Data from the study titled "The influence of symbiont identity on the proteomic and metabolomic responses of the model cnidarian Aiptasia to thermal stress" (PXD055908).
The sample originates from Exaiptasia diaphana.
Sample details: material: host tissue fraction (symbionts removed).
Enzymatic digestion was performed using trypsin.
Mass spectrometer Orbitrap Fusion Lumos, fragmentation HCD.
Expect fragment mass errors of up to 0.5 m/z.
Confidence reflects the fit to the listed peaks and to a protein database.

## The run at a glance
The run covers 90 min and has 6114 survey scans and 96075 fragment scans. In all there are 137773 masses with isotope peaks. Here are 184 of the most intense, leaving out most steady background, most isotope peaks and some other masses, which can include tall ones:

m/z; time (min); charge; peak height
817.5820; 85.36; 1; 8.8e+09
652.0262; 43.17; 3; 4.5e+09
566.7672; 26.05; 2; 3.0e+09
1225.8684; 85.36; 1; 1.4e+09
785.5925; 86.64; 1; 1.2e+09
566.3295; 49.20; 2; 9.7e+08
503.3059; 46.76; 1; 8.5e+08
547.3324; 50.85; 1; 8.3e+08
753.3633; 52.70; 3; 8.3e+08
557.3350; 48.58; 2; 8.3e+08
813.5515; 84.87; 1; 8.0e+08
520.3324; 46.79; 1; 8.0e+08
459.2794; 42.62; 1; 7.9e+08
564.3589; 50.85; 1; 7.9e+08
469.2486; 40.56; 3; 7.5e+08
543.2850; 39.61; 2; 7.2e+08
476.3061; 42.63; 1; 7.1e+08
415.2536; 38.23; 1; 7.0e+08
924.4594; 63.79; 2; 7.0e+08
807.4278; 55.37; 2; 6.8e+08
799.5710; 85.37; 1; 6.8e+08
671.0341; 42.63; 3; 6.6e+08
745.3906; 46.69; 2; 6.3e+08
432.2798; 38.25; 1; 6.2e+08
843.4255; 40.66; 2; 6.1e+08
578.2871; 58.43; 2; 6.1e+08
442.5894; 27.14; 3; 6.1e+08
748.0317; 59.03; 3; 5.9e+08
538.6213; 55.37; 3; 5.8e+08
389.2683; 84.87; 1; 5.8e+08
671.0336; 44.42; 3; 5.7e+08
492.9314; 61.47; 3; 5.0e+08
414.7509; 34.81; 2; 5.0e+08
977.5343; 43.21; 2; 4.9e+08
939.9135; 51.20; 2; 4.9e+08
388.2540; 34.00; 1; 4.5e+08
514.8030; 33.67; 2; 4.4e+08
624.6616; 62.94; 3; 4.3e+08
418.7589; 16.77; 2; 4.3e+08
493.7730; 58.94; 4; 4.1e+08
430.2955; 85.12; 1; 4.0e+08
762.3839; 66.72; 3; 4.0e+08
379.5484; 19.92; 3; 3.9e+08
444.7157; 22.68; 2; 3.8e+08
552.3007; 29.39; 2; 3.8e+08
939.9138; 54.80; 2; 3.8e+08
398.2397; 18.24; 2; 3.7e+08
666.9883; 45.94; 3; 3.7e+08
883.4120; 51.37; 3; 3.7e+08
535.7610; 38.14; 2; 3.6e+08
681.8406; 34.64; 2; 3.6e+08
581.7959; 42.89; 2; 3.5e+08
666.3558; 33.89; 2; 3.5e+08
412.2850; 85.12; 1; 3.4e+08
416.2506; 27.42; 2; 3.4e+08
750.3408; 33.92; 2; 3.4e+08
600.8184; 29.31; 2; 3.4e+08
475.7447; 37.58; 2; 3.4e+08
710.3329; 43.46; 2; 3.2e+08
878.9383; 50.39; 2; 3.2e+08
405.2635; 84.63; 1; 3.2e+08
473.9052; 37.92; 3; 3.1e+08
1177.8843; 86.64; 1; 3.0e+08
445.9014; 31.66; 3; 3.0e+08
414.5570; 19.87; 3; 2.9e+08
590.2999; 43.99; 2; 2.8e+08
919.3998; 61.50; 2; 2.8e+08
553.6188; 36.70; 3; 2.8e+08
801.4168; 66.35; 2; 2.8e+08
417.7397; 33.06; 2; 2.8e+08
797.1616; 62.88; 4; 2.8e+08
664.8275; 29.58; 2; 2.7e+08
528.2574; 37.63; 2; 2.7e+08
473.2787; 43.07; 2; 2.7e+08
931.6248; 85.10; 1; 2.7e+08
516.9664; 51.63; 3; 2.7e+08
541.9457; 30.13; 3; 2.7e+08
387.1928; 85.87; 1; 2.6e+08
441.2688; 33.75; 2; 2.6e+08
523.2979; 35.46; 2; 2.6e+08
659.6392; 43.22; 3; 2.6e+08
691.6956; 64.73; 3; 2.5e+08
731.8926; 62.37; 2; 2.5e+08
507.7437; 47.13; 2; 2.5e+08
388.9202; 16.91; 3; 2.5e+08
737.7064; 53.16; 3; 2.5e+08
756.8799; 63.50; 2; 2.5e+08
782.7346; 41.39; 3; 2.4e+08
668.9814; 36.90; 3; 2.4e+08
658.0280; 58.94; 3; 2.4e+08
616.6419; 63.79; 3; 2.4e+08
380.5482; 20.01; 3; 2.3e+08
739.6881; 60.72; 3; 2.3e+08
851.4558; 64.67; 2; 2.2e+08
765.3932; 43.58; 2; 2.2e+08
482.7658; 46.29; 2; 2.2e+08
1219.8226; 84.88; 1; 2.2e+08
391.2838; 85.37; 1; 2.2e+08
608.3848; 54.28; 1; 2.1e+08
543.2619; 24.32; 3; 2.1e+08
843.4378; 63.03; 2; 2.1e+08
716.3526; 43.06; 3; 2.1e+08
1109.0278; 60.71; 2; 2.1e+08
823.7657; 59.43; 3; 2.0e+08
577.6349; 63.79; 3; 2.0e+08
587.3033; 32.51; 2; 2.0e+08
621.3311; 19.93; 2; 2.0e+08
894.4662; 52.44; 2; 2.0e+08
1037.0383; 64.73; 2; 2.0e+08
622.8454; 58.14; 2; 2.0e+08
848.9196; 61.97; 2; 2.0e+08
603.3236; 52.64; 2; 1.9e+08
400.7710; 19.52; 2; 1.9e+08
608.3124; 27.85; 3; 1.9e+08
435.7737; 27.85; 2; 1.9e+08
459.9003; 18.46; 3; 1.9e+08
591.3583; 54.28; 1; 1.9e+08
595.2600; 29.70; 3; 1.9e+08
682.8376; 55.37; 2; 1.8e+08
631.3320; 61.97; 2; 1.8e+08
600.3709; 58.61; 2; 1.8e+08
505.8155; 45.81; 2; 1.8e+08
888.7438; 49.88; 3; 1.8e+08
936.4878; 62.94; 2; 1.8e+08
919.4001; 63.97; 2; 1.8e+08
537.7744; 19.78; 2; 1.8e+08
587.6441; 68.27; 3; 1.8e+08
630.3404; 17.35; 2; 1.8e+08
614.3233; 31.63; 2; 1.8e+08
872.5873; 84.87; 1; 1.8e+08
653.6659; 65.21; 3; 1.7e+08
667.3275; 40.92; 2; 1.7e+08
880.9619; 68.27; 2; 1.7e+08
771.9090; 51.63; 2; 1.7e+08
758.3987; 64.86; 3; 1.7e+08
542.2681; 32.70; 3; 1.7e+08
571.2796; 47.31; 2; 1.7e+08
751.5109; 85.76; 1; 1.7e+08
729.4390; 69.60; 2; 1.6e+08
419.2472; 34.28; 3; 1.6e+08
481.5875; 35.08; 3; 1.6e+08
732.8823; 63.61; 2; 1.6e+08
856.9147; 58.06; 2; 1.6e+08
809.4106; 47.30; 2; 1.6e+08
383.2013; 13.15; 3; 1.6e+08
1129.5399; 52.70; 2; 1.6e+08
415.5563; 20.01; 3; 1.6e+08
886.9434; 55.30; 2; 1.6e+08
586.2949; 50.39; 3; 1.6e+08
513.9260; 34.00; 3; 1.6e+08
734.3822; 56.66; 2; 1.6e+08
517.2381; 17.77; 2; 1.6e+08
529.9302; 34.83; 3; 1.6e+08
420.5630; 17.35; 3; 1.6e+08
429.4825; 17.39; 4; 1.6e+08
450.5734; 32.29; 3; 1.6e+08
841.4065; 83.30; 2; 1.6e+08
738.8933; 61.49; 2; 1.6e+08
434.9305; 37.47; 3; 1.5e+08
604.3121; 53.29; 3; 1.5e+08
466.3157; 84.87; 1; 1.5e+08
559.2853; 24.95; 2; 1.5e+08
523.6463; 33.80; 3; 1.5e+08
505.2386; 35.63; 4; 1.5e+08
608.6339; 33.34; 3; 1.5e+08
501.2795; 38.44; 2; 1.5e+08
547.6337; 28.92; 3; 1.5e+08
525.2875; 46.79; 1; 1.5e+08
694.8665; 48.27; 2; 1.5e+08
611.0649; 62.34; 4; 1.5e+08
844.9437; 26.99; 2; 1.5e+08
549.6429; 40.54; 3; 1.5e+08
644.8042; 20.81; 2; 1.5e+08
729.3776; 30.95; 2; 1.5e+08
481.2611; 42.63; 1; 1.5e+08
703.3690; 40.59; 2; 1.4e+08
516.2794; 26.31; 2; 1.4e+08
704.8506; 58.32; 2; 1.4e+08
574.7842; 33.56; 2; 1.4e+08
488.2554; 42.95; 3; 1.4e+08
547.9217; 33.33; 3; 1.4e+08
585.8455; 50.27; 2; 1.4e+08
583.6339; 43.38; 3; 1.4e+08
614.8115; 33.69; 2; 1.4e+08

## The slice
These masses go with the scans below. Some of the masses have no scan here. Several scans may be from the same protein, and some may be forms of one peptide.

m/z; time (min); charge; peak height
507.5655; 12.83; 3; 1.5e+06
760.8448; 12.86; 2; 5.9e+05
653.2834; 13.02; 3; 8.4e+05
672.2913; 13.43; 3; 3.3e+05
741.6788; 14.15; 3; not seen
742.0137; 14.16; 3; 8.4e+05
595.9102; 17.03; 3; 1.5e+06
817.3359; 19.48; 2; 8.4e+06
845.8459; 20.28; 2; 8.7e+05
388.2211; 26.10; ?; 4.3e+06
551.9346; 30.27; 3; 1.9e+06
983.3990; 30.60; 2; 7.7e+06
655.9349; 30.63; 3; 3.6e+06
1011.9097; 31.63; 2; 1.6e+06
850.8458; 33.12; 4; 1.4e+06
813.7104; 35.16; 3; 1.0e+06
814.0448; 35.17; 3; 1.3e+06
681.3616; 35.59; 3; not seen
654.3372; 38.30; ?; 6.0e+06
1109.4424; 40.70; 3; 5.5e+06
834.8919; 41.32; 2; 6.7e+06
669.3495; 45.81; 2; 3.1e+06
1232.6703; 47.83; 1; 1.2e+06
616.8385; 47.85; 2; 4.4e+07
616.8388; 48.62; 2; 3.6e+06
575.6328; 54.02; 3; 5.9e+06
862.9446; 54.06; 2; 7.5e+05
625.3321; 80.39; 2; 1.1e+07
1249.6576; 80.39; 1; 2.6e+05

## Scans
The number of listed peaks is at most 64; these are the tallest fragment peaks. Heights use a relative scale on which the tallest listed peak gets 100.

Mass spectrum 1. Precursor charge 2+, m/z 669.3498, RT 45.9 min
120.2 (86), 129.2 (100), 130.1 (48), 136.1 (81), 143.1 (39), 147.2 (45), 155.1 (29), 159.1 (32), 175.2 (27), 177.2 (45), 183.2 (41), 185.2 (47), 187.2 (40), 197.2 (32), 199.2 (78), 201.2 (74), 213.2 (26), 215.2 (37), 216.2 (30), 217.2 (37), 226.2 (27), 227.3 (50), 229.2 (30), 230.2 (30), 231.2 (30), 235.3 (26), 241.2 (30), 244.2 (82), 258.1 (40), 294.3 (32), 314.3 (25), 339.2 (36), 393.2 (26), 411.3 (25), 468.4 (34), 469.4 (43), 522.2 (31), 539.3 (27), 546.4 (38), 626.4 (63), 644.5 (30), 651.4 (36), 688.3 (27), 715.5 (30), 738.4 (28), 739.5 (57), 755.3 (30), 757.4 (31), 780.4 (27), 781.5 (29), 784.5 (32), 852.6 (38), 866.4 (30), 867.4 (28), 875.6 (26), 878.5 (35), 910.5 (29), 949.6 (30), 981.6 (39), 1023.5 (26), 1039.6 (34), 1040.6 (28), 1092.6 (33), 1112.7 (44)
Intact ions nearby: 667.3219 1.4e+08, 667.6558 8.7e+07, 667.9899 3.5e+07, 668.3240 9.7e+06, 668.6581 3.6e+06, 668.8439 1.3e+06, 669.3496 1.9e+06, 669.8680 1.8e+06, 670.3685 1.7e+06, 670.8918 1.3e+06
Annotated peaks:
y1+ +K	147.2
y3+ +YT	411.3
y4+ +Q	539.3
y5+ +S	626.4
y6+ +L	739.5
y7+ +L	852.6
y8+ +E	981.6
b2+ +EV	229.2
y1-H2O+	129.2
y3-H2O+	393.2
b3-H2O+	339.2
b7-H2O+	781.5
b8-NH3+	910.5
a2+	201.2
imm(Y)	136.1
Leading candidate: EVQELLSQYTK (high, 99%)

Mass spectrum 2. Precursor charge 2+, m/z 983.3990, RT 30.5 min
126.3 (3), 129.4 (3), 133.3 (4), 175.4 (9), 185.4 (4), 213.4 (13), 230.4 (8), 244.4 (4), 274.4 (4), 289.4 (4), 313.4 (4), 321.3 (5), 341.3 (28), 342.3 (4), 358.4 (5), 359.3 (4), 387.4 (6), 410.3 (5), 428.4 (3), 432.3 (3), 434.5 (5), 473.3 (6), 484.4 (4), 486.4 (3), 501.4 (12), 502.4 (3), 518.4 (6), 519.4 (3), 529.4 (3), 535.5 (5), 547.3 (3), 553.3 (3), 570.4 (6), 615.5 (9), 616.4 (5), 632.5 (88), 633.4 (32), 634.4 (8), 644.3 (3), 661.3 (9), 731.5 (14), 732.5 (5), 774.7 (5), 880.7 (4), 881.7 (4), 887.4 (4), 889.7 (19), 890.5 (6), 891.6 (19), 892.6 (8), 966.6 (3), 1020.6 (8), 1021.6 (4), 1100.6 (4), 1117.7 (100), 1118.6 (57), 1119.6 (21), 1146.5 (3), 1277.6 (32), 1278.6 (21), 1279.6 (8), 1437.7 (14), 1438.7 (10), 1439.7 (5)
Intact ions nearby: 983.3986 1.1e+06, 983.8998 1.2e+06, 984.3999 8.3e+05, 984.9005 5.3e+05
Annotated peaks:
y1+ +R	175.4
y2+ +V	274.4
y3+ +C[+57.0215]	434.5
y4+ +T	535.5
y5+ +P	632.5
y6+ +V	731.5
y7+ +C[+57.0215]	891.6
y8+ +E	1020.6
y9+ +P	1117.7
y10+ +C[+57.0215]	1277.6
y11+ +C[+57.0215]	1437.7
y14++ +PDQ	889.7
b5+	529.4
y4-NH3+	518.4
y5-NH3+	615.5
y9-NH3+	1100.6
a5+	501.4
a6+	661.3
y5-NH3+ iso1	616.4
y5+ iso1	633.4
y6+ iso1	732.5
y7+ iso1	892.6
y8+ iso1	1021.6
y9+ iso1	1118.6
y10+ iso1	1278.6
y11+ iso1	1438.7
Leading candidate: TSPDQC[+57.0215]C[+57.0215]PEC[+57.0215]VPTC[+57.0215]VR (high, 99%)

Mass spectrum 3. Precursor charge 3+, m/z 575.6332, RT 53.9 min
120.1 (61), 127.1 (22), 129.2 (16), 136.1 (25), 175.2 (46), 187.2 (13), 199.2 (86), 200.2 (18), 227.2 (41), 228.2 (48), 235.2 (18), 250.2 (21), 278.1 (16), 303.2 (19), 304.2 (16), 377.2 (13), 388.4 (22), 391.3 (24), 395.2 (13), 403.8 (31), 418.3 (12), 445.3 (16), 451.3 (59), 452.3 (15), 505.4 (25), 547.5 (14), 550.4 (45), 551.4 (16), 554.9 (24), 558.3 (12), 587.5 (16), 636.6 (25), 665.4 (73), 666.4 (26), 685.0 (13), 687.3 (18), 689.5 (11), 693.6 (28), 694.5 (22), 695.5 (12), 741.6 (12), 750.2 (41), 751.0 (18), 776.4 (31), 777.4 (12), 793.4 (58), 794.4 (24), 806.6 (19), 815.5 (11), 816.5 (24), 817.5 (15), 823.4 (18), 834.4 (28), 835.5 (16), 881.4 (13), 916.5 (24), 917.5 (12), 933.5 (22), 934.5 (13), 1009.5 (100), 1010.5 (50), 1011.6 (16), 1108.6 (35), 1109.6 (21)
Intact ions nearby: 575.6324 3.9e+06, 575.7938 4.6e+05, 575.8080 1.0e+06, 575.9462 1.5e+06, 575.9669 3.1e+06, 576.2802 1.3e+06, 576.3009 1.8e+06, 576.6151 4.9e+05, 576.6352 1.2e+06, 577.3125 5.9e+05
Annotated peaks:
y2+ +RK	303.2
y3+ +D	418.3
y4+ +E	547.5
y6+ +EF	823.4
y8+ +GE	1009.5
y8++	505.4
y9+ +V	1108.6
y9++	554.9
y10++ +Y	636.6
y11++ +N	693.6
y12++ +L	750.2
y13++ +L	806.6
b2+ +LL	227.2
y1-H2O+	129.2
a2+	199.2
imm(F)	120.1
imm(Y)	136.1
y8+ iso1	1010.5
y9+ iso1	1109.6
Leading candidate: LLLNYVGEEFEDRK (high, 99%)

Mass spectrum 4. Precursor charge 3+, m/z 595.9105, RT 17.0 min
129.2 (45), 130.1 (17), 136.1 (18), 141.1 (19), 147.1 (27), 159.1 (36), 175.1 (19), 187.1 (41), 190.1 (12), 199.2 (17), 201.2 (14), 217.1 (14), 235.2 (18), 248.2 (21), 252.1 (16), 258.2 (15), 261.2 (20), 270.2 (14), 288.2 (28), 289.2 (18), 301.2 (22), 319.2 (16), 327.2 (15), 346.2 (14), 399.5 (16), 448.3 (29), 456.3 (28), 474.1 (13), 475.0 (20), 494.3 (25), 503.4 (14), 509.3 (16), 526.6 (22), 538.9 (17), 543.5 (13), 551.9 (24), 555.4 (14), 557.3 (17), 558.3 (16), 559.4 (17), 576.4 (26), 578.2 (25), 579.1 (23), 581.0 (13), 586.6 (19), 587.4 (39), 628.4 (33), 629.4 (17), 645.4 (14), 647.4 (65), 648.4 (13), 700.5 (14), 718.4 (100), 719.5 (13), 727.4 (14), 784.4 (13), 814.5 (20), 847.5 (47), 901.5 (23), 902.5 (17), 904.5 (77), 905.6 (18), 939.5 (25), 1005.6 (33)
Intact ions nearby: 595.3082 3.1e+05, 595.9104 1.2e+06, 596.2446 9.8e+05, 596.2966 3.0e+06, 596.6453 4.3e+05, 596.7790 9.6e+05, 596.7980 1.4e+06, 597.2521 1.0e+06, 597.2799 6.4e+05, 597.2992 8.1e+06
Annotated peaks:
y1+ +K	147.1
y3+ +GD	319.2
y4+ +H	456.3
y5+ +T	557.3
y6+ +A	628.4
y7+ +V	727.4
y8+ +S	814.5
y9+ +S	901.5
y11++ +DT	559.4
b3+ +[+57.0215]-C[+57.0215]AG	346.2
b4+ +Y	509.3
b6+ +C[+57.0215]D	784.4
y1-H2O+	129.2
a1+	190.1
a2+	261.2
y3-H2O+ or y9+++	301.2
imm(Y)	136.1
y6+ iso1	629.4
Leading candidate: [+57.0215]-C[+57.0215]AGYC[+57.0215]DTSSVATHGDK (medium, 70%)

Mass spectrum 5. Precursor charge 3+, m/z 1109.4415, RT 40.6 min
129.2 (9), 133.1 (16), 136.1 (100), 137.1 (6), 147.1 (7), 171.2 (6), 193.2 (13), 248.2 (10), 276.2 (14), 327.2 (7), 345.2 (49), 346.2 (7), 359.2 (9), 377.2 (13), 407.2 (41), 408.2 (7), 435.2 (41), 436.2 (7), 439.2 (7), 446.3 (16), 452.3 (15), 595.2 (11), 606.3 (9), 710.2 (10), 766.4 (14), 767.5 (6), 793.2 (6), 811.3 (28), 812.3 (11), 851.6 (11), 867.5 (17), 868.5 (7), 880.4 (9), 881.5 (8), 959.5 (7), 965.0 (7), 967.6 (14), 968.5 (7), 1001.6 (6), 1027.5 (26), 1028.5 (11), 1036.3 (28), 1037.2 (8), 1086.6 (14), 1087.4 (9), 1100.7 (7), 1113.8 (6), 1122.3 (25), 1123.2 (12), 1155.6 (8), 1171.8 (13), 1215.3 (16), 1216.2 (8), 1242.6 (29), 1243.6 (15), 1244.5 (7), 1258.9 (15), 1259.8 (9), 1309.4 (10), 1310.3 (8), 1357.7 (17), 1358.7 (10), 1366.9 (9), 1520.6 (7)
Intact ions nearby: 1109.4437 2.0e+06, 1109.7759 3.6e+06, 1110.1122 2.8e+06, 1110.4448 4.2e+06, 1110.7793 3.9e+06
Annotated peaks:
y1+ +K	147.1
y2+ +T	248.2
y3+ +P	345.2
y4+ +T	446.3
y5+ +C[+57.0215]	606.3
y6+ +C[+57.0215]	766.4
y7+ +T	867.5
y8+ +C[+57.0215]	1027.5
y9+ +Q	1155.6
y10+ +S	1242.6
y12+ +YD	1520.6
y16++	967.6
y17++ +H	1036.3
y19++ +AT	1122.3
y20++ +V	1171.8
y21++ +S	1215.3
y22++ +S	1258.9
y23++ +T	1309.4
y24++ +D	1366.9
y25+++ +C[+57.0215]	965.0
b4+	435.2
b5+ +C[+57.0215]	595.2
b6+ +D	710.2
b7+ +T	811.3
y1-H2O+	129.2
y3-H2O+	327.2
b7-H2O+	793.2
b8-H2O+	880.4
a4+	407.2
y18++ or b20++	1086.6
y11+ or y24-H2O++	1357.7
imm(Y)	136.1
b4+ iso1	436.2
y6+ iso1	767.5
b7+ iso1	812.3
y7+ iso1	868.5
y8+ iso1	1028.5
y10+ iso1	1243.6
Leading candidate: C[+39.9949]AGYC[+57.0215]DTSSVATHGDKLYDSQC[+57.0215]TC[+57.0215]C[+57.0215]TPTK (medium, 70%)

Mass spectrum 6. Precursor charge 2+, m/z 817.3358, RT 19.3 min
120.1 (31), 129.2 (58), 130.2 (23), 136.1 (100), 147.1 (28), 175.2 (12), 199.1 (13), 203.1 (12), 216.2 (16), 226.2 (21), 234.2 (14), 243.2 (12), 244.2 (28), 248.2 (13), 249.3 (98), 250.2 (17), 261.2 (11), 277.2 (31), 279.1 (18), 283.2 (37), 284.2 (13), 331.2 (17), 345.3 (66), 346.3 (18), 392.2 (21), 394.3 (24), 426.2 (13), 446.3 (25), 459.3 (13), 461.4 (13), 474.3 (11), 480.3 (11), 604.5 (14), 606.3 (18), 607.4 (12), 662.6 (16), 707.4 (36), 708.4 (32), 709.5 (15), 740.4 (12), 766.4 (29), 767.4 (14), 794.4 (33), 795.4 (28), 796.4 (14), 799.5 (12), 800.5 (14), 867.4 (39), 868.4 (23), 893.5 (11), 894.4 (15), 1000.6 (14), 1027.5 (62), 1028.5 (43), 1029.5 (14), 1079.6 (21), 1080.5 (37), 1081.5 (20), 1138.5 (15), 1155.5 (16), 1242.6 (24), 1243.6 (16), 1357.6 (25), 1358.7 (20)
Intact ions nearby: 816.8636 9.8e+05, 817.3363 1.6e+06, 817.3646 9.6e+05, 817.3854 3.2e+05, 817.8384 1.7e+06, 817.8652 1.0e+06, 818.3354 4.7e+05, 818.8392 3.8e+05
Annotated peaks:
y1+ +K	147.1
y2+ +T	248.2
y3+ +P	345.3
y4+ +T	446.3
y5+ +C[+57.0215]	606.3
y6+ +C[+57.0215]	766.4
y7+ +T	867.4
y8+ +C[+57.0215]	1027.5
y9+ +Q	1155.5
y10+ +S	1242.6
y11+ +D	1357.6
b2+ +LY	277.2
b3+ +D	392.2
y1-H2O+	129.2
y9-NH3+	1138.5
b4-H2O+	461.4
a2+	249.3
imm(Y)	136.1
y10+ iso1	1243.6
y11+ iso1	1358.7
Leading candidate: LYDSQC[+57.0215]TC[+57.0215]C[+57.0215]TPTK (high, 99%)

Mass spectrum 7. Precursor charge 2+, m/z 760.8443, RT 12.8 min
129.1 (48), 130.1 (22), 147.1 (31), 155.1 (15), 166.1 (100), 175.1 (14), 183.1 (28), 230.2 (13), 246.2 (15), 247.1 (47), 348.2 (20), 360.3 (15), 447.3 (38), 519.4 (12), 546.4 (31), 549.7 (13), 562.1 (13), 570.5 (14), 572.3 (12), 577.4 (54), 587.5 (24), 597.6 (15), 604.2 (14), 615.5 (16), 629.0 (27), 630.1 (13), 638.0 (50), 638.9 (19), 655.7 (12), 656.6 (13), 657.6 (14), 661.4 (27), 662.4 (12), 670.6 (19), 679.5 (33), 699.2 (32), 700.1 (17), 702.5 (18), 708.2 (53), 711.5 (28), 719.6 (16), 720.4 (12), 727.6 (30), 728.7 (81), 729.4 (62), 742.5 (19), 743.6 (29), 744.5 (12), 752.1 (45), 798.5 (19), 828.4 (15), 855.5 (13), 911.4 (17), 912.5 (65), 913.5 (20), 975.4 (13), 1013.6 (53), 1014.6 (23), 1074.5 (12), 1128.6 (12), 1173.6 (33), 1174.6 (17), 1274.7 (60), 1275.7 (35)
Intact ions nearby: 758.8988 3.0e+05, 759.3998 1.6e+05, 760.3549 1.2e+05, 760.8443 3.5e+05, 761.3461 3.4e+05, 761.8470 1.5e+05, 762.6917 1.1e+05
Annotated peaks:
y1+ +K	147.1
y2+ +V	246.2
y3+ +N	360.3
y4+ +S	447.3
y5+ +V	546.4
y6+ +D	661.4
y7+ +H	798.5
y8+ +G	855.5
y9+ +G	912.5
y10+ +T	1013.6
y11+ +C[+57.0215]	1173.6
y11++	587.5
y12+ +T	1274.7
y12++	638.0
y13++ +M[+15.9949]	711.5
b2+ +VM[+15.9949]	247.1
b3+ +T	348.2
b9+	975.4
b10+ +V	1074.5
y1-H2O+	129.1
prec-H2O++	752.1
y6+ iso1	662.4
y9+ iso1	913.5
y10+ iso1	1014.6
y11+ iso1	1174.6
y12+ iso1	1275.7
Leading candidate: VM[+15.9949]TC[+57.0215]TGGHDVSNVK (high, 99%)

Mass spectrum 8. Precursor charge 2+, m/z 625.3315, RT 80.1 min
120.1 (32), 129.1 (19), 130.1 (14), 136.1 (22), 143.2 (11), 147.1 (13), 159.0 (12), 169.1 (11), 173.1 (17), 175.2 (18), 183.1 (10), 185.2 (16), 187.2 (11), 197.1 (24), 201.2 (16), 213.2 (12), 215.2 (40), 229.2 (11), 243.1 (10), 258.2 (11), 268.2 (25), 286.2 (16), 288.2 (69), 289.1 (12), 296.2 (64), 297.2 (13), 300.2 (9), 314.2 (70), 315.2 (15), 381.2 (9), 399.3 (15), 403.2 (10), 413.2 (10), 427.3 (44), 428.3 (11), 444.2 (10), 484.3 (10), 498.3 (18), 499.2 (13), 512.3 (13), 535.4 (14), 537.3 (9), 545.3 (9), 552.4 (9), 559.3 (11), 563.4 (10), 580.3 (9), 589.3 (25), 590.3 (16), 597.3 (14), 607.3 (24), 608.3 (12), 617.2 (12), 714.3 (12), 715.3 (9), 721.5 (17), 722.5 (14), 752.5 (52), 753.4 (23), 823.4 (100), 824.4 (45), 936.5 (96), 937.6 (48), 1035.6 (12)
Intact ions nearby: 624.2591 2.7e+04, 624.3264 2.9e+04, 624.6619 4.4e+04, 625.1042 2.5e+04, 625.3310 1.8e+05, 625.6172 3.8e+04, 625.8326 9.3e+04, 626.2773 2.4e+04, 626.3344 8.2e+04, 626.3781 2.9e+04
Annotated peaks:
y1+ +R	175.2
y2+ +I	288.2
y3+ +D	403.2
y4+ +W	589.3
y5+ +Y	752.5
y6+ +A	823.4
y7+ +L	936.5
y8+ +V	1035.6
b2+ +[+42.0106]-AT	215.2
b3+ +V	314.2
b4+ +L	427.3
b5+ +A	498.3
b2-H2O+	197.1
b3-H2O+	296.2
a2+	187.2
a3+	286.2
a4+	399.3
imm(Y)	136.1
imm(W)	159.0
b4+ iso1	428.3
y5+ iso1	753.4
y6+ iso1	824.4
y7+ iso1	937.6
Leading candidate: [+42.0106]-ATVLAYWDIR (high, 99%)

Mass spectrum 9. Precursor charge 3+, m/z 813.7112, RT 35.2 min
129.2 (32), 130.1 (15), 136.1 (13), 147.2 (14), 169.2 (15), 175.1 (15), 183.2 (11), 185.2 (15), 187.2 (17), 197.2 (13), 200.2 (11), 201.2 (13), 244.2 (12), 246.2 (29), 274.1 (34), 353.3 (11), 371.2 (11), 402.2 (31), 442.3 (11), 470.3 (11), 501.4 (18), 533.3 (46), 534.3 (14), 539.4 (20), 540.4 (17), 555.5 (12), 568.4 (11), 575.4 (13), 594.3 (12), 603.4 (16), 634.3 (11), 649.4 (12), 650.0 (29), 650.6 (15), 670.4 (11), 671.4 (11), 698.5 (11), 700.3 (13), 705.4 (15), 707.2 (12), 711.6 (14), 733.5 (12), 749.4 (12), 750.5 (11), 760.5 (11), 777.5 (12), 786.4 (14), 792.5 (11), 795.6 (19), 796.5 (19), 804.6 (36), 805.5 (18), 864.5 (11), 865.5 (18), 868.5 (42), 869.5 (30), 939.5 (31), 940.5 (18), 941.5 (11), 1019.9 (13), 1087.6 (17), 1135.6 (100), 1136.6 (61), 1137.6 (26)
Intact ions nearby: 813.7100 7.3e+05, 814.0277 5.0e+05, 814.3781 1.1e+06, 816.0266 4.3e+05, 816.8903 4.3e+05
Annotated peaks:
y1+ +K	147.2
y4+ +PC[+57.0215]E	533.3
y5+ +H	670.4
y7+ +PT	868.5
y8+ +A	939.5
y8++	470.3
y10+ +PV	1135.6
y10++	568.4
y20++	1019.9
b2+ +SW	274.1
b3+ +Q	402.2
b4+ +V	501.4
b11++	539.4
b12++ +Q	603.4
b16++	786.4
y1-H2O+	129.2
b12-H2O++	594.3
b16-H2O++	777.5
a2+	246.2
y4+ iso1	534.3
y7+ iso1	869.5
y8+ iso1	940.5
y10+ iso1	1136.6
Leading candidate: SWQVAGGSC[+57.0215]SGQVPVAPTHPC[+57.0215]EK (fairly high, 90%)

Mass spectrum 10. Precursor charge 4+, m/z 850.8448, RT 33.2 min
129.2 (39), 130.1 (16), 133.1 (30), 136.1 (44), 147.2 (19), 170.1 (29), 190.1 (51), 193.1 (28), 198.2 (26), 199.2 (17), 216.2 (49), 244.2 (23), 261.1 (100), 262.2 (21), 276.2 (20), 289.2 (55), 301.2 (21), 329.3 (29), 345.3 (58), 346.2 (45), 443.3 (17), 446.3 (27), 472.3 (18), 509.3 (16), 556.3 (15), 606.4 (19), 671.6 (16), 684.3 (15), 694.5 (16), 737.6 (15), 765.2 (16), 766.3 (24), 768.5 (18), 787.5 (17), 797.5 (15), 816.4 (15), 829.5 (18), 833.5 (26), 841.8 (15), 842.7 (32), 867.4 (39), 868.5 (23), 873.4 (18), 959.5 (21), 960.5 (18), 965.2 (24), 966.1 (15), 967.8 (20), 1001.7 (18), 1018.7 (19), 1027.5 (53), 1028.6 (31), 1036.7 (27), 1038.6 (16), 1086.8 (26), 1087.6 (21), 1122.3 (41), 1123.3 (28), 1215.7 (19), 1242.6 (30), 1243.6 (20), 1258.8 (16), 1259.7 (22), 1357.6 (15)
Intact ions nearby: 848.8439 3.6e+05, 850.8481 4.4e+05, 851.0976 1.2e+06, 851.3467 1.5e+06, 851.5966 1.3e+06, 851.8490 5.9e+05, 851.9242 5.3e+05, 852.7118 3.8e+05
Against scan 6, this peptide measures about 1766.69 Da heavier. Shared peaks include that scan's y1+, y3+, y4+, y5+, y7+, y8+, y10+ and y11+.
Annotated peaks:
y1+ +K	147.2
y3+ +PT	345.3
y4+ +T	446.3
y5+ +C[+57.0215]	606.4
y7+ +TC[+57.0215]	867.4
y8+ +C[+57.0215]	1027.5
y10+ +SQ	1242.6
y11+ +D	1357.6
y16++	967.8
y18++ +TH	1086.8
y19++ +A	1122.3
b2+ +[+57.0215]-C[+57.0215]A	289.2
b4+ +GY	509.3
b7++ +C[+57.0215]DT	443.3
y1-H2O+	129.2
a1+	190.1
a2+	261.1
y6+ or b6-H2O+	766.3
y22++ or b22-H2O++	1258.8
imm(Y)	136.1
y7+ iso1	868.5
y8+ iso1	1028.6
y10+ iso1	1243.6
Leading candidate: [+57.0215]-C[+57.0215]AGYC[+57.0215]DTSSVATHGDKLYDSQC[+57.0215]TC[+57.0215]C[+57.0215]TPTK (medium, 70%)

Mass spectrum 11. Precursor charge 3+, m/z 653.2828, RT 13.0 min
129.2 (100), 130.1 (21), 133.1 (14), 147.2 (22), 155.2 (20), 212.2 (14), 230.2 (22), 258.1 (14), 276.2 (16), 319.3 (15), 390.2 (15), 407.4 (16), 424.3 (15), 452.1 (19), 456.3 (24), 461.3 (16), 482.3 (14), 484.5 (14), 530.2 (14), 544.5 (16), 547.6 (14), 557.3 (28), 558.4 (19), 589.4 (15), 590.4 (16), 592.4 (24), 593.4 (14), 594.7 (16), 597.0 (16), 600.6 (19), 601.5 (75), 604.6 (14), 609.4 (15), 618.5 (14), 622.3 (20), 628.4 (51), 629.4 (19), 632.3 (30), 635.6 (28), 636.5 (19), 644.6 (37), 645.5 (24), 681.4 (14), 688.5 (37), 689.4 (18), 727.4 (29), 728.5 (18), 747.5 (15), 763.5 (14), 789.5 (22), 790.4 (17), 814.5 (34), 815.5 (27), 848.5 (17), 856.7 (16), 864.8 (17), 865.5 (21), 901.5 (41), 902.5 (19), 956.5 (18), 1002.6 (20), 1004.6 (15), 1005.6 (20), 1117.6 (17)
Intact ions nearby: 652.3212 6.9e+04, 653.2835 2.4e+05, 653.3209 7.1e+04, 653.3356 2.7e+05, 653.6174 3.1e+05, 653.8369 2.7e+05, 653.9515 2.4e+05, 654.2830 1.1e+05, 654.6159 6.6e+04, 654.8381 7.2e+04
Annotated peaks:
y1+ +K	147.2
y3+ +GD	319.3
y4+ +H	456.3
y5+ +T	557.3
y6+ +A	628.4
y7+ +V	727.4
y8+ +S	814.5
y9+ +S	901.5
y10+ +T	1002.6
y11+ +D	1117.6
b2+ +TK	230.2
b3+ +C[+57.0215]	390.2
b4+ +A	461.3
b6+ +GY	681.4
b8+ +C[+57.0215]D	956.5
y1-H2O+	129.2
b2-H2O+	212.2
y6+ iso1	629.4
y9+ iso1	902.5
Leading candidate: TKC[+57.0215]AGYC[+57.0215]DTSSVATHGDK (high, 99%)

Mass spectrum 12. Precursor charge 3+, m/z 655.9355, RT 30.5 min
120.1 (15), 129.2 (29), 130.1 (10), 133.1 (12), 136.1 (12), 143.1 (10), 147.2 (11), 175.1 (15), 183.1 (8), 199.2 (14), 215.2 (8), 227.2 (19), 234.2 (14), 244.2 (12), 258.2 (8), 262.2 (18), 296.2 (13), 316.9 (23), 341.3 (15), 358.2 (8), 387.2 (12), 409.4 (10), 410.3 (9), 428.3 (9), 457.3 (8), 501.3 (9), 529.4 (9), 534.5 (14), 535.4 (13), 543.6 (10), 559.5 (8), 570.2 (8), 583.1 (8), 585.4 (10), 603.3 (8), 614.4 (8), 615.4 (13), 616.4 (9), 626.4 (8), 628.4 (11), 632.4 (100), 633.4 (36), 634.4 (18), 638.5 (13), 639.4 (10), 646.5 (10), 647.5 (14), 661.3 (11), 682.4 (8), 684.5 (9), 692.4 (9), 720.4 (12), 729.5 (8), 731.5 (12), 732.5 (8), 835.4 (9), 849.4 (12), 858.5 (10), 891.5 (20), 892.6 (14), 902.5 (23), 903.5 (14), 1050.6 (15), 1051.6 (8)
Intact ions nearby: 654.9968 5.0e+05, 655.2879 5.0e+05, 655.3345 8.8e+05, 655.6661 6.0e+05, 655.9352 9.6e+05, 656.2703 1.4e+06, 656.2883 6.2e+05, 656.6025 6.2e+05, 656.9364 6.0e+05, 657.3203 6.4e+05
Same neutral mass as scan 2, in a different charge state and at about the same time. Shared peaks include that scan's y1+, y5+, y6+ and y7+.
Annotated peaks:
y1+ +R	175.1
y5+	632.4
y5++	316.9
y6+ +V	731.5
y7+ +C[+57.0215]	891.5
y9++ +PE	559.5
b7+	849.4
y5-H2O+	614.4
y5-NH3+	615.4
a3+	258.2
b5+ or b9-H2O++	529.4
y5+ iso1	633.4
y7+ iso1	892.6
Leading candidate: TSPDQC[+57.0215]C[+57.0215]PEC[+57.0215]VPTC[+57.0215]VR (high, 99%)

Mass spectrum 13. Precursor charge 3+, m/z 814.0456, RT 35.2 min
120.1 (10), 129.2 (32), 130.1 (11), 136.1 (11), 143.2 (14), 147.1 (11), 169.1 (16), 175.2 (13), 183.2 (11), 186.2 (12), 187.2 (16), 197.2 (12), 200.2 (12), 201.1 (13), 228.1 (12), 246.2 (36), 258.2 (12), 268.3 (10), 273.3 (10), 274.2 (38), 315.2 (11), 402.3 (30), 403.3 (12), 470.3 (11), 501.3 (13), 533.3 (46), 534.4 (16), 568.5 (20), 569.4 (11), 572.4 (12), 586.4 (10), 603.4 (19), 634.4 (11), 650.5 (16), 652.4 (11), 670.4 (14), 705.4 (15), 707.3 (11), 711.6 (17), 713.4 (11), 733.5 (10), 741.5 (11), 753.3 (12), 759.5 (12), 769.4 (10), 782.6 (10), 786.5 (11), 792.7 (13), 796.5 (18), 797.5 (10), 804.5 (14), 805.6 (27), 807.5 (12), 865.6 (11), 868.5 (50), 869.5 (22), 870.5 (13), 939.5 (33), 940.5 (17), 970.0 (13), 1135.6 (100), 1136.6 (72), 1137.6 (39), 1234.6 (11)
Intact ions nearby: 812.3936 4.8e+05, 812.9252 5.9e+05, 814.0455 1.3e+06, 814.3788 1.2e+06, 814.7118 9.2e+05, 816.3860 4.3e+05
Annotated peaks:
y1+ +K	147.1
y4+ +PC[+57.0215]E	533.3
y5+ +H	670.4
y7+ +PT	868.5
y8+ +A	939.5
y8++	470.3
y10+ +PV	1135.6
y10++	568.5
y11+ +V	1234.6
y19++	970.0
b2+ +SW	274.2
b3+ +Q	402.3
b4+ +V	501.3
b5+ +A	572.4
b12++	603.4
b16++	786.5
y1-H2O+	129.2
y2-H2O+	258.2
y5-H2O+	652.4
a2+	246.2
y4+ iso1	534.4
y7+ iso1	869.5
y8+ iso1	940.5
y10+ iso1	1136.6
Leading candidate: SWQVAGGSC[+57.0215]SGQVPVAPTHPC[+57.0215]EK as its M+1 isotope (high, 99%)

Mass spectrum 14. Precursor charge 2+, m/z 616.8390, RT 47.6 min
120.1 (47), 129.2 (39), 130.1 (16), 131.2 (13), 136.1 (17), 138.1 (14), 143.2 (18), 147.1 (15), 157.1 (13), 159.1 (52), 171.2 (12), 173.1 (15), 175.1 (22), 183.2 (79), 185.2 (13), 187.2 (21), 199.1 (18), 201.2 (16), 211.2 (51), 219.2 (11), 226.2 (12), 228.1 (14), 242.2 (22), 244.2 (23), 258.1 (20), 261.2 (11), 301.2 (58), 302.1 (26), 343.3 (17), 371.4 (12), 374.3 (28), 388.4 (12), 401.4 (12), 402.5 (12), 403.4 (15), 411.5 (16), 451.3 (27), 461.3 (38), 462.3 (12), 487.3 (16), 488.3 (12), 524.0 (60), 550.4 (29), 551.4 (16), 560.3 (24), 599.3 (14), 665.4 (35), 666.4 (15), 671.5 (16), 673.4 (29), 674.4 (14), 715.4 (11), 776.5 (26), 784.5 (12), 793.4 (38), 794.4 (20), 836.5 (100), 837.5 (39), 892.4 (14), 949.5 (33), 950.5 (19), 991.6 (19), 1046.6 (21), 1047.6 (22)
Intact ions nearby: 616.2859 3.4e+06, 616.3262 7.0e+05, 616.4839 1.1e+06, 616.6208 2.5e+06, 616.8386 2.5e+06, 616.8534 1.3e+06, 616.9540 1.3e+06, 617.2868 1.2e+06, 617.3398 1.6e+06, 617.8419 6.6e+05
Annotated peaks:
y1+ +K	147.1
y3+ +PG	301.2
y4+ +C[+57.0215]	461.3
y7+ +YLV	836.5
y8+ +L	949.5
y9+ +P	1046.6
y9++	524.0
b2+ +SV	187.2
y1-H2O+	129.2
a2+	159.1
y5+ or b5+	560.3
y6+ or b6+	673.4
imm(Y)	136.1
y4+ iso1	462.3
y7+ iso1	837.5
y8+ iso1	950.5
Leading candidate: SVPLYLVC[+57.0215]PGK (high, 98%)

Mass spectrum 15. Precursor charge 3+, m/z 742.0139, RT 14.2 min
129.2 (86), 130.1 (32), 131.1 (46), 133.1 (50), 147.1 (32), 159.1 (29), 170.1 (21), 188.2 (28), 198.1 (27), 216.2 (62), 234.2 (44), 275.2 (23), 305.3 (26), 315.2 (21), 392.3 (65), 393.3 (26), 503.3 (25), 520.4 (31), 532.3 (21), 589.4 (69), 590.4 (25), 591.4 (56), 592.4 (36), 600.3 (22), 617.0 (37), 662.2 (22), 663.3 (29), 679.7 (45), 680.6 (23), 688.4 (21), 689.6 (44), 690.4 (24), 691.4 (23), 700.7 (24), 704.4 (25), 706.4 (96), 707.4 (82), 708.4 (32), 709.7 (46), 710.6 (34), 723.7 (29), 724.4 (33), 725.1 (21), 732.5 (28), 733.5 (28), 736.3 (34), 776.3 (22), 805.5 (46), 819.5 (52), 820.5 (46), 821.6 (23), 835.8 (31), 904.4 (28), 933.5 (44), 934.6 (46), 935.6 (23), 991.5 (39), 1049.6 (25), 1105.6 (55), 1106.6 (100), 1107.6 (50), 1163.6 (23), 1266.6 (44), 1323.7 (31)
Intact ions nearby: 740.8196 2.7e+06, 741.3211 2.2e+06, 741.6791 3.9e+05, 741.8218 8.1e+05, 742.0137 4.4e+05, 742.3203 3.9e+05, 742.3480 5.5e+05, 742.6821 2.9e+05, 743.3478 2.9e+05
Annotated peaks:
y1+ +K	147.1
y2+ +K	275.2
y4+ +PC[+57.0215]	532.3
y5+ +G	589.4
y6+ +D	704.4
y7+ +T	805.5
y8+ +W	991.5
y14++	835.8
y15++ +H	904.4
b7+	819.5
b11++	617.0
y1-H2O+	129.2
a6+	663.3
imm(W)	159.1
y5+ iso1	590.4
Leading candidate: GETEHHQIGDKWTDGPC[+57.0215]KK as its M+1 isotope (high, 98%)

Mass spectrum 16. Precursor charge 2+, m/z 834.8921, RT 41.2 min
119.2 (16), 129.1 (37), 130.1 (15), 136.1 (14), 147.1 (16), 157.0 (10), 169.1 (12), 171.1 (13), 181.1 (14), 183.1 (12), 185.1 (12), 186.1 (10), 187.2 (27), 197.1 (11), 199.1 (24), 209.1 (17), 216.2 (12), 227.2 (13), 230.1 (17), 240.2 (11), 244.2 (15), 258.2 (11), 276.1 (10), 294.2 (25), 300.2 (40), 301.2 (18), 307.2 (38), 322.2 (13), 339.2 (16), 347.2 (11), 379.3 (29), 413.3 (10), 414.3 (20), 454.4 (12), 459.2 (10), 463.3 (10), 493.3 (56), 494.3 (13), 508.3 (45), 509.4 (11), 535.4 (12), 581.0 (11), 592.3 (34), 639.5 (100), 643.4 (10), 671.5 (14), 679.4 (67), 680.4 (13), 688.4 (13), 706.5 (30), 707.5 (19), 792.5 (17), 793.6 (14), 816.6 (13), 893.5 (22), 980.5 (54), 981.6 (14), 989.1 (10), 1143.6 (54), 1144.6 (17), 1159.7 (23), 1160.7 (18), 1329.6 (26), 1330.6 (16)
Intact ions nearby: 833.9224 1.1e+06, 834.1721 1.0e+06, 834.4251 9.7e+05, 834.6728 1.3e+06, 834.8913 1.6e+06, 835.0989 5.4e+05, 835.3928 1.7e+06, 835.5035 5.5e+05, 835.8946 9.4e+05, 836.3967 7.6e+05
Annotated peaks:
y1+ +K	147.1
y2+ +C[+57.0215]	307.2
y4+ +GE	493.3
y5+ +V	592.3
y6+ +S	679.4
y7+ +I	792.5
y8+ +T	893.5
y9+ +S	980.5
y10+ +Y	1143.6
y12+ +GE	1329.6
b2+ +EP	227.2
y1-H2O+	129.1
b2-H2O+	209.1
b3-H2O+	322.2
b4-H2O+	379.3
b5-H2O+	508.3
a2+	199.1
imm(Y)	136.1
y4+ iso1	494.3
b5-H2O+ iso1	509.4
y6+ iso1	680.4
y9+ iso1	981.6
y10+ iso1	1144.6
y12+ iso1	1330.6
Leading candidate: EPIGEYSTISVGEC[+57.0215]K (high, 99%)

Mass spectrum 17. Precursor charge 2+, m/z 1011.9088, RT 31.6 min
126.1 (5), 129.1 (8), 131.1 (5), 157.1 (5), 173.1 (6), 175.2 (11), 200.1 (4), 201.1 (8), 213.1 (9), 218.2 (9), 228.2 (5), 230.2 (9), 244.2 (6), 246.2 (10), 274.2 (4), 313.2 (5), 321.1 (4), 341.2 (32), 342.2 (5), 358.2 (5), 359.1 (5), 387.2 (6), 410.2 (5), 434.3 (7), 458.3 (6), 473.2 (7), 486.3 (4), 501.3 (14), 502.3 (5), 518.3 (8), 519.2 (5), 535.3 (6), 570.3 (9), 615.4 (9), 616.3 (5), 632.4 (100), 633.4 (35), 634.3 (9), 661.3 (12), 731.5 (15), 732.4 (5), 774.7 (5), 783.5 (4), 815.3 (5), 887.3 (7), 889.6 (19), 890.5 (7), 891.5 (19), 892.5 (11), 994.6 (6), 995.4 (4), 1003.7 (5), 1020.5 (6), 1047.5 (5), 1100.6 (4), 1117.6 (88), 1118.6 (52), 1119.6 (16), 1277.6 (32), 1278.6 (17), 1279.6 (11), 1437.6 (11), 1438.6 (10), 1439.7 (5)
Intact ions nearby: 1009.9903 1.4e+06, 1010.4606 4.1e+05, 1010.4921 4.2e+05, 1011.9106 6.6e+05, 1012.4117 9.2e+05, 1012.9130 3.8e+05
Against scan 12, this peptide measures about 57.02 Da heavier. Shared peaks include that scan's y1+, y5+, y6+ and y7+.
Annotated peaks:
y1+ +R	175.2
y2+ +V	274.2
y3+ +C[+57.0215]	434.3
y4+ +T	535.3
y5+ +P	632.4
y6+ +V	731.5
y7+ +C[+57.0215]	891.5
y8+ +E	1020.5
y9+ +P	1117.6
y10+ +C[+57.0215]	1277.6
y11+ +C[+57.0215]	1437.6
y12++ +Q	783.5
y14++ +PD	889.6
b2+ +[+57.0215]-TS	246.2
b4+ +PD	458.3
y1-H2O+	157.1
y4-NH3+	518.3
y5-NH3+	615.4
y9-NH3+	1100.6
b2-H2O+	228.2
a1+	131.1
a2+	218.2
y5+ iso1	633.4
y6+ iso1	732.4
y7+ iso1	892.5
y9+ iso1	1118.6
y10+ iso1	1278.6
y11+ iso1	1438.6
Leading candidate: [+57.0215]-TSPDQC[+57.0215]C[+57.0215]PEC[+57.0215]VPTC[+57.0215]VR (medium, 70%)

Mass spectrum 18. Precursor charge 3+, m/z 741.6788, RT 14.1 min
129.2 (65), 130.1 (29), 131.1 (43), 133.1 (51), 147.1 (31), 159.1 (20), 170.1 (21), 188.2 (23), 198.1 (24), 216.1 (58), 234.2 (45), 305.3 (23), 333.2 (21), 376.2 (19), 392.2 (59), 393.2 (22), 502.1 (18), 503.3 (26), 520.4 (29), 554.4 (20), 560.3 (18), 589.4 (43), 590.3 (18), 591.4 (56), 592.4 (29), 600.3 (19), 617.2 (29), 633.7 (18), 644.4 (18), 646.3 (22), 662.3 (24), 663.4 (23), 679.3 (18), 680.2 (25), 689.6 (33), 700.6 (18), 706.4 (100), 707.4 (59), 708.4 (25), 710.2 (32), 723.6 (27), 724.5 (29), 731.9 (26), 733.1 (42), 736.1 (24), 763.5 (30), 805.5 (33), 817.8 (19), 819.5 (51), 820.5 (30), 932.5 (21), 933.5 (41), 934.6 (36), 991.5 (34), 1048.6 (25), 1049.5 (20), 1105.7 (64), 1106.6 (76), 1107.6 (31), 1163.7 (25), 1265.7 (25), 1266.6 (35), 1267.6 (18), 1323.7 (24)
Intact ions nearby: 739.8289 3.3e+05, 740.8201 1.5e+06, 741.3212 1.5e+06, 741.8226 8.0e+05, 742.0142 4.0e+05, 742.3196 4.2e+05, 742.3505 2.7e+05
Annotated peaks:
y1+ +K	147.1
y5+	589.4
y7+ +TD	805.5
y8+ +W	991.5
y9++ +K	560.3
b5+	554.4
b7+ +HQ	819.5
b8+ +I	932.5
b11++ +GDK	617.2
b12++ +W	710.2
b14++ +TD	817.8
y1-H2O+	129.2
y11++ or y16+++	646.3
prec-H2O+++	736.1
imm(W)	159.1
y5+ iso1	590.3
b7+ iso1	820.5
Leading candidate: GETEHHQIGDKWTDGPC[+57.0215]KK (fairly high, 90%)

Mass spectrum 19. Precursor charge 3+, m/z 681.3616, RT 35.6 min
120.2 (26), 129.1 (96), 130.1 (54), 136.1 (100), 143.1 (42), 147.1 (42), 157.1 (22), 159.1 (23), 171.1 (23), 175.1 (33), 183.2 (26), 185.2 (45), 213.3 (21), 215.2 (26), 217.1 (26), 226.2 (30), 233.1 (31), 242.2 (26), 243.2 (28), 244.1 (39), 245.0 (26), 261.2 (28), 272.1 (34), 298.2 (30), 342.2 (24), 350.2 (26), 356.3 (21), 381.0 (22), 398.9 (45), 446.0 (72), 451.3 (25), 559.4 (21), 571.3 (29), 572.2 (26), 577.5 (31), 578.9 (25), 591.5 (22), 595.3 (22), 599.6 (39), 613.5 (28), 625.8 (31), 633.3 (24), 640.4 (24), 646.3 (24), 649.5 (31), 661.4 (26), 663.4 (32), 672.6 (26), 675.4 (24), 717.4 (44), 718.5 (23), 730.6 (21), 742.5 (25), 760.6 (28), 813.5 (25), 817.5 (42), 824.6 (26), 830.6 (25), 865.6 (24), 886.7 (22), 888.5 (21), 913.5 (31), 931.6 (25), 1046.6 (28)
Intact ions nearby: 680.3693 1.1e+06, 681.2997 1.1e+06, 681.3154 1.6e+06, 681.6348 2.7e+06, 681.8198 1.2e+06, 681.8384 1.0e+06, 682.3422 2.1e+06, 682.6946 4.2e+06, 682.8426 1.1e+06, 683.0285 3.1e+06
Annotated peaks:
y1+ +K	147.1
y2+ +N	261.2
y5+ +PQI	599.6
y7+ +AF	817.5
y8+ +A	888.5
b5+	559.4
b10++	577.5
y1-H2O+	129.1
y2-H2O+	243.2
y3-H2O+	356.3
b3-H2O+	342.2
a2+	217.1
prec-H2O+++	675.4
imm(F)	120.2
Leading candidate: DEDAKPQKLQAAFPQINK as its M+1 isotope (fairly high, 90%)

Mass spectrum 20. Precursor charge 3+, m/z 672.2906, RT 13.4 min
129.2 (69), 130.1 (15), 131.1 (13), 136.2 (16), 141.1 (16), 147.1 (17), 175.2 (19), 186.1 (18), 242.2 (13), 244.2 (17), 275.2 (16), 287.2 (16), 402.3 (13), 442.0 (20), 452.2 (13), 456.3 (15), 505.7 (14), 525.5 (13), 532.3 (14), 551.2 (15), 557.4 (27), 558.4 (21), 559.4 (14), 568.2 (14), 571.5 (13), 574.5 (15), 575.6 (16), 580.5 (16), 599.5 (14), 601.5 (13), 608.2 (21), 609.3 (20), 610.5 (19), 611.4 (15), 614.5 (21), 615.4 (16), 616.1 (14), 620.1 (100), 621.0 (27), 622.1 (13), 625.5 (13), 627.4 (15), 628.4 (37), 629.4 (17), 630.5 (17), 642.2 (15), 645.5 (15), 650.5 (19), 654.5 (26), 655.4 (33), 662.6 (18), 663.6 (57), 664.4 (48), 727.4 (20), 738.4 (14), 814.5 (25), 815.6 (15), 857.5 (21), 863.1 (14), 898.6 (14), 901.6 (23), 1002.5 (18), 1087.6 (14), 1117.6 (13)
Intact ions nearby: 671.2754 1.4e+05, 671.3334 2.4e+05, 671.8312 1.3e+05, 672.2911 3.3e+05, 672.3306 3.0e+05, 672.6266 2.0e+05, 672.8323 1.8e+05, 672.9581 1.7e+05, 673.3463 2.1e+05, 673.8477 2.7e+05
Compared with scan 11, the neutral mass is about 57.02 Da heavier. The peaks in common include that scan's y4+, y5+, y6+, y7+, y8+, y9+, y10+ and y11+. Moved by the same mass: scan 11's b2+ to 287.2, b6+ to 738.4.
Annotated peaks:
y1+ +K	147.1
y4+ +HGD	456.3
y5+ +T	557.4
y6+ +A	628.4
y7+ +V	727.4
y8+ +S	814.5
y9+ +S	901.6
y10+ +T	1002.5
y11+ +D	1117.6
y17+++	620.1
b2+ +[+57.0215]-TK	287.2
b6+	738.4
b7+ +C[+57.0215]	898.6
b10++ +DTS	601.5
y1-H2O+	129.2
y2-H2O+	244.2
imm(Y)	136.2
y6+ iso1	629.4
y8+ iso1	815.6
Leading candidate: [+57.0215]-TKC[+57.0215]AGYC[+57.0215]DTSSVATHGDK (medium, 65%)

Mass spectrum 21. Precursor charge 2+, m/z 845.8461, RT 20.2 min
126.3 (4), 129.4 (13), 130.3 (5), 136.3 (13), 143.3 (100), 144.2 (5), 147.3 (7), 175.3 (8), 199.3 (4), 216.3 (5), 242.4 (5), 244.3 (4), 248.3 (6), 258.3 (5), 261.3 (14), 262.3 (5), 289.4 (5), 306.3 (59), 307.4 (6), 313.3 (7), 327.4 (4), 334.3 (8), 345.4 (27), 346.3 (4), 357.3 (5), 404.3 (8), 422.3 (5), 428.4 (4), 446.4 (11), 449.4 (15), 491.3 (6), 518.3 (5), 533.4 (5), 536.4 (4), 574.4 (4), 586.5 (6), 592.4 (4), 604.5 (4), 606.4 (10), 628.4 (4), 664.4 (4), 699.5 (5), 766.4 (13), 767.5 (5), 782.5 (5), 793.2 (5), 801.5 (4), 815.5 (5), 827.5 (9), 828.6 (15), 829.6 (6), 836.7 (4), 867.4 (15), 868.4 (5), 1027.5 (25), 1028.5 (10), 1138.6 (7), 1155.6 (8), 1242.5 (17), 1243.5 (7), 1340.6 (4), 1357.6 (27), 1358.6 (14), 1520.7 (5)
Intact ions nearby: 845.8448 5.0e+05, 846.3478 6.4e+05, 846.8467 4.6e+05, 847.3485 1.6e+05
Relative to scan 6, this peptide measures about 57.02 Da heavier. Recurring here: scan 6's y4+, y5+, y6+, y7+, y8+, y9+, y10+ and y11+. Moved by the same mass: scan 6's b2+ to 334.3, b3+ to 449.4.
Annotated peaks:
y1+ +K	147.3
y2+ +T	248.3
y3+ +P	345.4
y4+ +T	446.4
y5+ +C[+57.0215]	606.4
y6+ +C[+57.0215]	766.4
y7+ +T	867.4
y8+ +C[+57.0215]	1027.5
y9+ +Q	1155.6
y10+ +S	1242.5
y11+ +D	1357.6
y12+ +Y	1520.7
b2+ +[+57.0215]-LY	334.3
b3+ +D	449.4
b4+ +S	536.4
b5+ +Q	664.4
y3-H2O+	327.4
y4-H2O+	428.4
y9-NH3+	1138.6
y11-NH3+	1340.6
b4-H2O+	518.3
a1+	143.3
a2+	306.3
imm(Y)	136.3
y6+ iso1	767.5
y7+ iso1	868.4
y8+ iso1	1028.5
y10+ iso1	1243.5
y11+ iso1	1358.6
Leading candidate: [+57.0215]-LYDSQC[+57.0215]TC[+57.0215]C[+57.0215]TPTK (fairly high, 85%)

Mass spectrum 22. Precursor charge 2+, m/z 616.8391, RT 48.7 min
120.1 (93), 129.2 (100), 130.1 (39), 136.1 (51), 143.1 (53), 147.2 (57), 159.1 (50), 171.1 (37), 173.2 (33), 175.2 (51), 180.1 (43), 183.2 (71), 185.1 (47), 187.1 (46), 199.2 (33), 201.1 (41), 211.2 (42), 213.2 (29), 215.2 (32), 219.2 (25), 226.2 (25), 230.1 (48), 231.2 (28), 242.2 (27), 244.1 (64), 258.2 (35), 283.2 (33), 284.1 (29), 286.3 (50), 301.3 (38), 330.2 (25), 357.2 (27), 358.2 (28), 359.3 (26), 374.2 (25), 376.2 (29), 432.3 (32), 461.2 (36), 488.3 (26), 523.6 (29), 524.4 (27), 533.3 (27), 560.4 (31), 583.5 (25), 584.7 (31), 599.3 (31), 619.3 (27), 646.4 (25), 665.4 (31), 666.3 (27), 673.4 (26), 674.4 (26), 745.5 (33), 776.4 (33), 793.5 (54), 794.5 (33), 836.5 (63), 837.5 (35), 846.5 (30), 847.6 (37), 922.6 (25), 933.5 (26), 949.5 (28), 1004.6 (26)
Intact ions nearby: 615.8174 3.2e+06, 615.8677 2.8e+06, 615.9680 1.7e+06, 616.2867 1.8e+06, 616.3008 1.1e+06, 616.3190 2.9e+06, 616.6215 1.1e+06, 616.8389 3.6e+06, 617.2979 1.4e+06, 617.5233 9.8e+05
Same precursor as scan 14. The peaks in common include that scan's b2+, y1+, y3+, y4+, y7+ and y8+.
Annotated peaks:
y1+ +K	147.2
y3+ +PG	301.3
y4+ +C[+57.0215]	461.2
y7+ +YLV	836.5
y8+ +L	949.5
b2+ +SV	187.1
y1-H2O+	129.2
y3-H2O+	283.2
a2+	159.1
y5+ or b5+	560.4
y6+ or b6+	673.4
imm(Y)	136.1
y7+ iso1	837.5
Leading candidate: SVPLYLVC[+57.0215]PGK (high, 98%)

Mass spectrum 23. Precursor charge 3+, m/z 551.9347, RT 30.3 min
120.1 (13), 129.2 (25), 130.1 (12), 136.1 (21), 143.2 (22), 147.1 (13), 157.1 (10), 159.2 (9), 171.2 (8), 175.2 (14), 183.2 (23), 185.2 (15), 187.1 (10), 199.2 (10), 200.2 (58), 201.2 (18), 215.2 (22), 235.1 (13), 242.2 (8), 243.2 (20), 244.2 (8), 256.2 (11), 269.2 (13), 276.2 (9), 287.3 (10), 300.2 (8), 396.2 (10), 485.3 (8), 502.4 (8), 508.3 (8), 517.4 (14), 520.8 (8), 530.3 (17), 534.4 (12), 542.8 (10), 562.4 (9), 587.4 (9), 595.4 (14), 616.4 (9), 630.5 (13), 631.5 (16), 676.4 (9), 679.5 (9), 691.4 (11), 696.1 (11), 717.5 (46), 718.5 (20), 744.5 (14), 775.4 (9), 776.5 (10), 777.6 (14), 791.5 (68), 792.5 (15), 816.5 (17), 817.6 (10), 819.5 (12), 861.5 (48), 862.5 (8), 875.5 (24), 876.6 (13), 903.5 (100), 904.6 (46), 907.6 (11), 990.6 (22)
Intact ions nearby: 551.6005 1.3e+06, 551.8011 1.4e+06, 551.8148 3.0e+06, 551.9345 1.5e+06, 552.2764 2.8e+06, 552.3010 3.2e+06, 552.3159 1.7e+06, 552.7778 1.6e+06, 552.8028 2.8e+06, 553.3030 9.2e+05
Annotated peaks:
y1+ +R	175.2
y4+ +LNK	530.3
y5+ +G	587.4
b2+ +SA	159.2
b13++	676.4
y1-H2O+	157.1
b10++ or b5+	534.4
imm(F)	120.1
Leading candidate: SAIDFEDM[+15.9949]AAGLNKR (low, 40%)

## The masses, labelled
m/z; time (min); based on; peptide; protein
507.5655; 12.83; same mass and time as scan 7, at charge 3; VM[+15.9949]TC[+57.0215]TGGHDVSNVK; CTCK domain-containing protein (A0A913YBE3)
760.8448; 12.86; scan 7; VM[+15.9949]TC[+57.0215]TGGHDVSNVK; CTCK domain-containing protein (A0A913YBE3)
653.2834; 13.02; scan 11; TKC[+57.0215]AGYC[+57.0215]DTSSVATHGDK; CTCK domain-containing protein (A0A913YBE3)
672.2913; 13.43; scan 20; [+57.0215]-TKC[+57.0215]AGYC[+57.0215]DTSSVATHGDK (uncertain); CTCK domain-containing protein (A0A913YBE3), if the peptide is right
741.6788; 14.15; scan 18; GETEHHQIGDKWTDGPC[+57.0215]KK; CTCK domain-containing protein (A0A913YBE3)
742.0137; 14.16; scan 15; GETEHHQIGDKWTDGPC[+57.0215]KK as its M+1 isotope; CTCK domain-containing protein (A0A913YBE3)
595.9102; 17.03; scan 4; [+57.0215]-C[+57.0215]AGYC[+57.0215]DTSSVATHGDK (uncertain); CTCK domain-containing protein (A0A913YBE3), if the peptide is right
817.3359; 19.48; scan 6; LYDSQC[+57.0215]TC[+57.0215]C[+57.0215]TPTK; CTCK domain-containing protein (A0A913YBE3)
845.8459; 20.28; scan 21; [+57.0215]-LYDSQC[+57.0215]TC[+57.0215]C[+57.0215]TPTK; CTCK domain-containing protein (A0A913YBE3)
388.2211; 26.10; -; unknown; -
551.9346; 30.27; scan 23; SAIDFEDM[+15.9949]AAGLNKR (only a guess); Signal recognition particle 54 kDa protein (A0A913XFG7), if the peptide is right
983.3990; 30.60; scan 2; TSPDQC[+57.0215]C[+57.0215]PEC[+57.0215]VPTC[+57.0215]VR; CTCK domain-containing protein (A0A913YBE3)
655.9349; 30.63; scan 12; TSPDQC[+57.0215]C[+57.0215]PEC[+57.0215]VPTC[+57.0215]VR; CTCK domain-containing protein (A0A913YBE3)
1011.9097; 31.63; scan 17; [+57.0215]-TSPDQC[+57.0215]C[+57.0215]PEC[+57.0215]VPTC[+57.0215]VR (uncertain); CTCK domain-containing protein (A0A913YBE3), if the peptide is right
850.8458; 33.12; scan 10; [+57.0215]-C[+57.0215]AGYC[+57.0215]DTSSVATHGDKLYDSQC[+57.0215]TC[+57.0215]C[+57.0215]TPTK (uncertain); CTCK domain-containing protein (A0A913YBE3), if the peptide is right
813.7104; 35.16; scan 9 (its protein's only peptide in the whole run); SWQVAGGSC[+57.0215]SGQVPVAPTHPC[+57.0215]EK; VWFD domain-containing protein (A0A913X1A4) (rests on one peptide)
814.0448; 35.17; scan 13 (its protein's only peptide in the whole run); SWQVAGGSC[+57.0215]SGQVPVAPTHPC[+57.0215]EK as its M+1 isotope; VWFD domain-containing protein (A0A913X1A4) (rests on one peptide)
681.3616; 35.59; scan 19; DEDAKPQKLQAAFPQINK as its M+1 isotope; -
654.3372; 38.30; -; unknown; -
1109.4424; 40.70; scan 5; C[+39.9949]AGYC[+57.0215]DTSSVATHGDKLYDSQC[+57.0215]TC[+57.0215]C[+57.0215]TPTK (uncertain); CTCK domain-containing protein (A0A913YBE3), if the peptide is right
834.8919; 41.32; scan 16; EPIGEYSTISVGEC[+57.0215]K; CTCK domain-containing protein (A0A913YBE3)
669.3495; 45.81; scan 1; EVQELLSQYTK; Signal recognition particle 54 kDa protein (A0A913XFG7)
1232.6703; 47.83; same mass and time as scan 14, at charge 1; SVPLYLVC[+57.0215]PGK; CTCK domain-containing protein (A0A913YBE3)
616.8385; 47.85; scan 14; SVPLYLVC[+57.0215]PGK; CTCK domain-containing protein (A0A913YBE3)
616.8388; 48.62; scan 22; SVPLYLVC[+57.0215]PGK; CTCK domain-containing protein (A0A913YBE3)
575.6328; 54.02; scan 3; LLLNYVGEEFEDRK; glutathione transferase (A0A913XGQ9)
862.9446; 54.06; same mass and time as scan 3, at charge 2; LLLNYVGEEFEDRK; glutathione transferase (A0A913XGQ9)
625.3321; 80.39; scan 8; [+42.0106]-ATVLAYWDIR; glutathione transferase (A0A913XGQ9)
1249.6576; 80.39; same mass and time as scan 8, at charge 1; [+42.0106]-ATVLAYWDIR; glutathione transferase (A0A913XGQ9)

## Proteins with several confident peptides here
- Scans 2, 6, 7, 11, 12, 14, 15, 16, 18, 21 and 22: 7 peptides of CTCK domain-containing protein (A0A913YBE3). These scans cover residues 304-322, 360-390, 398-428, 431-441 and 459-472 of its 489 residues. Scans 4, 5, 10, 17 and 20 may belong here too.
- Scans 3 and 8: 2 peptides of glutathione transferase (A0A913XGQ9). These scans cover residues 2-11 and 19-32 of its 122 residues.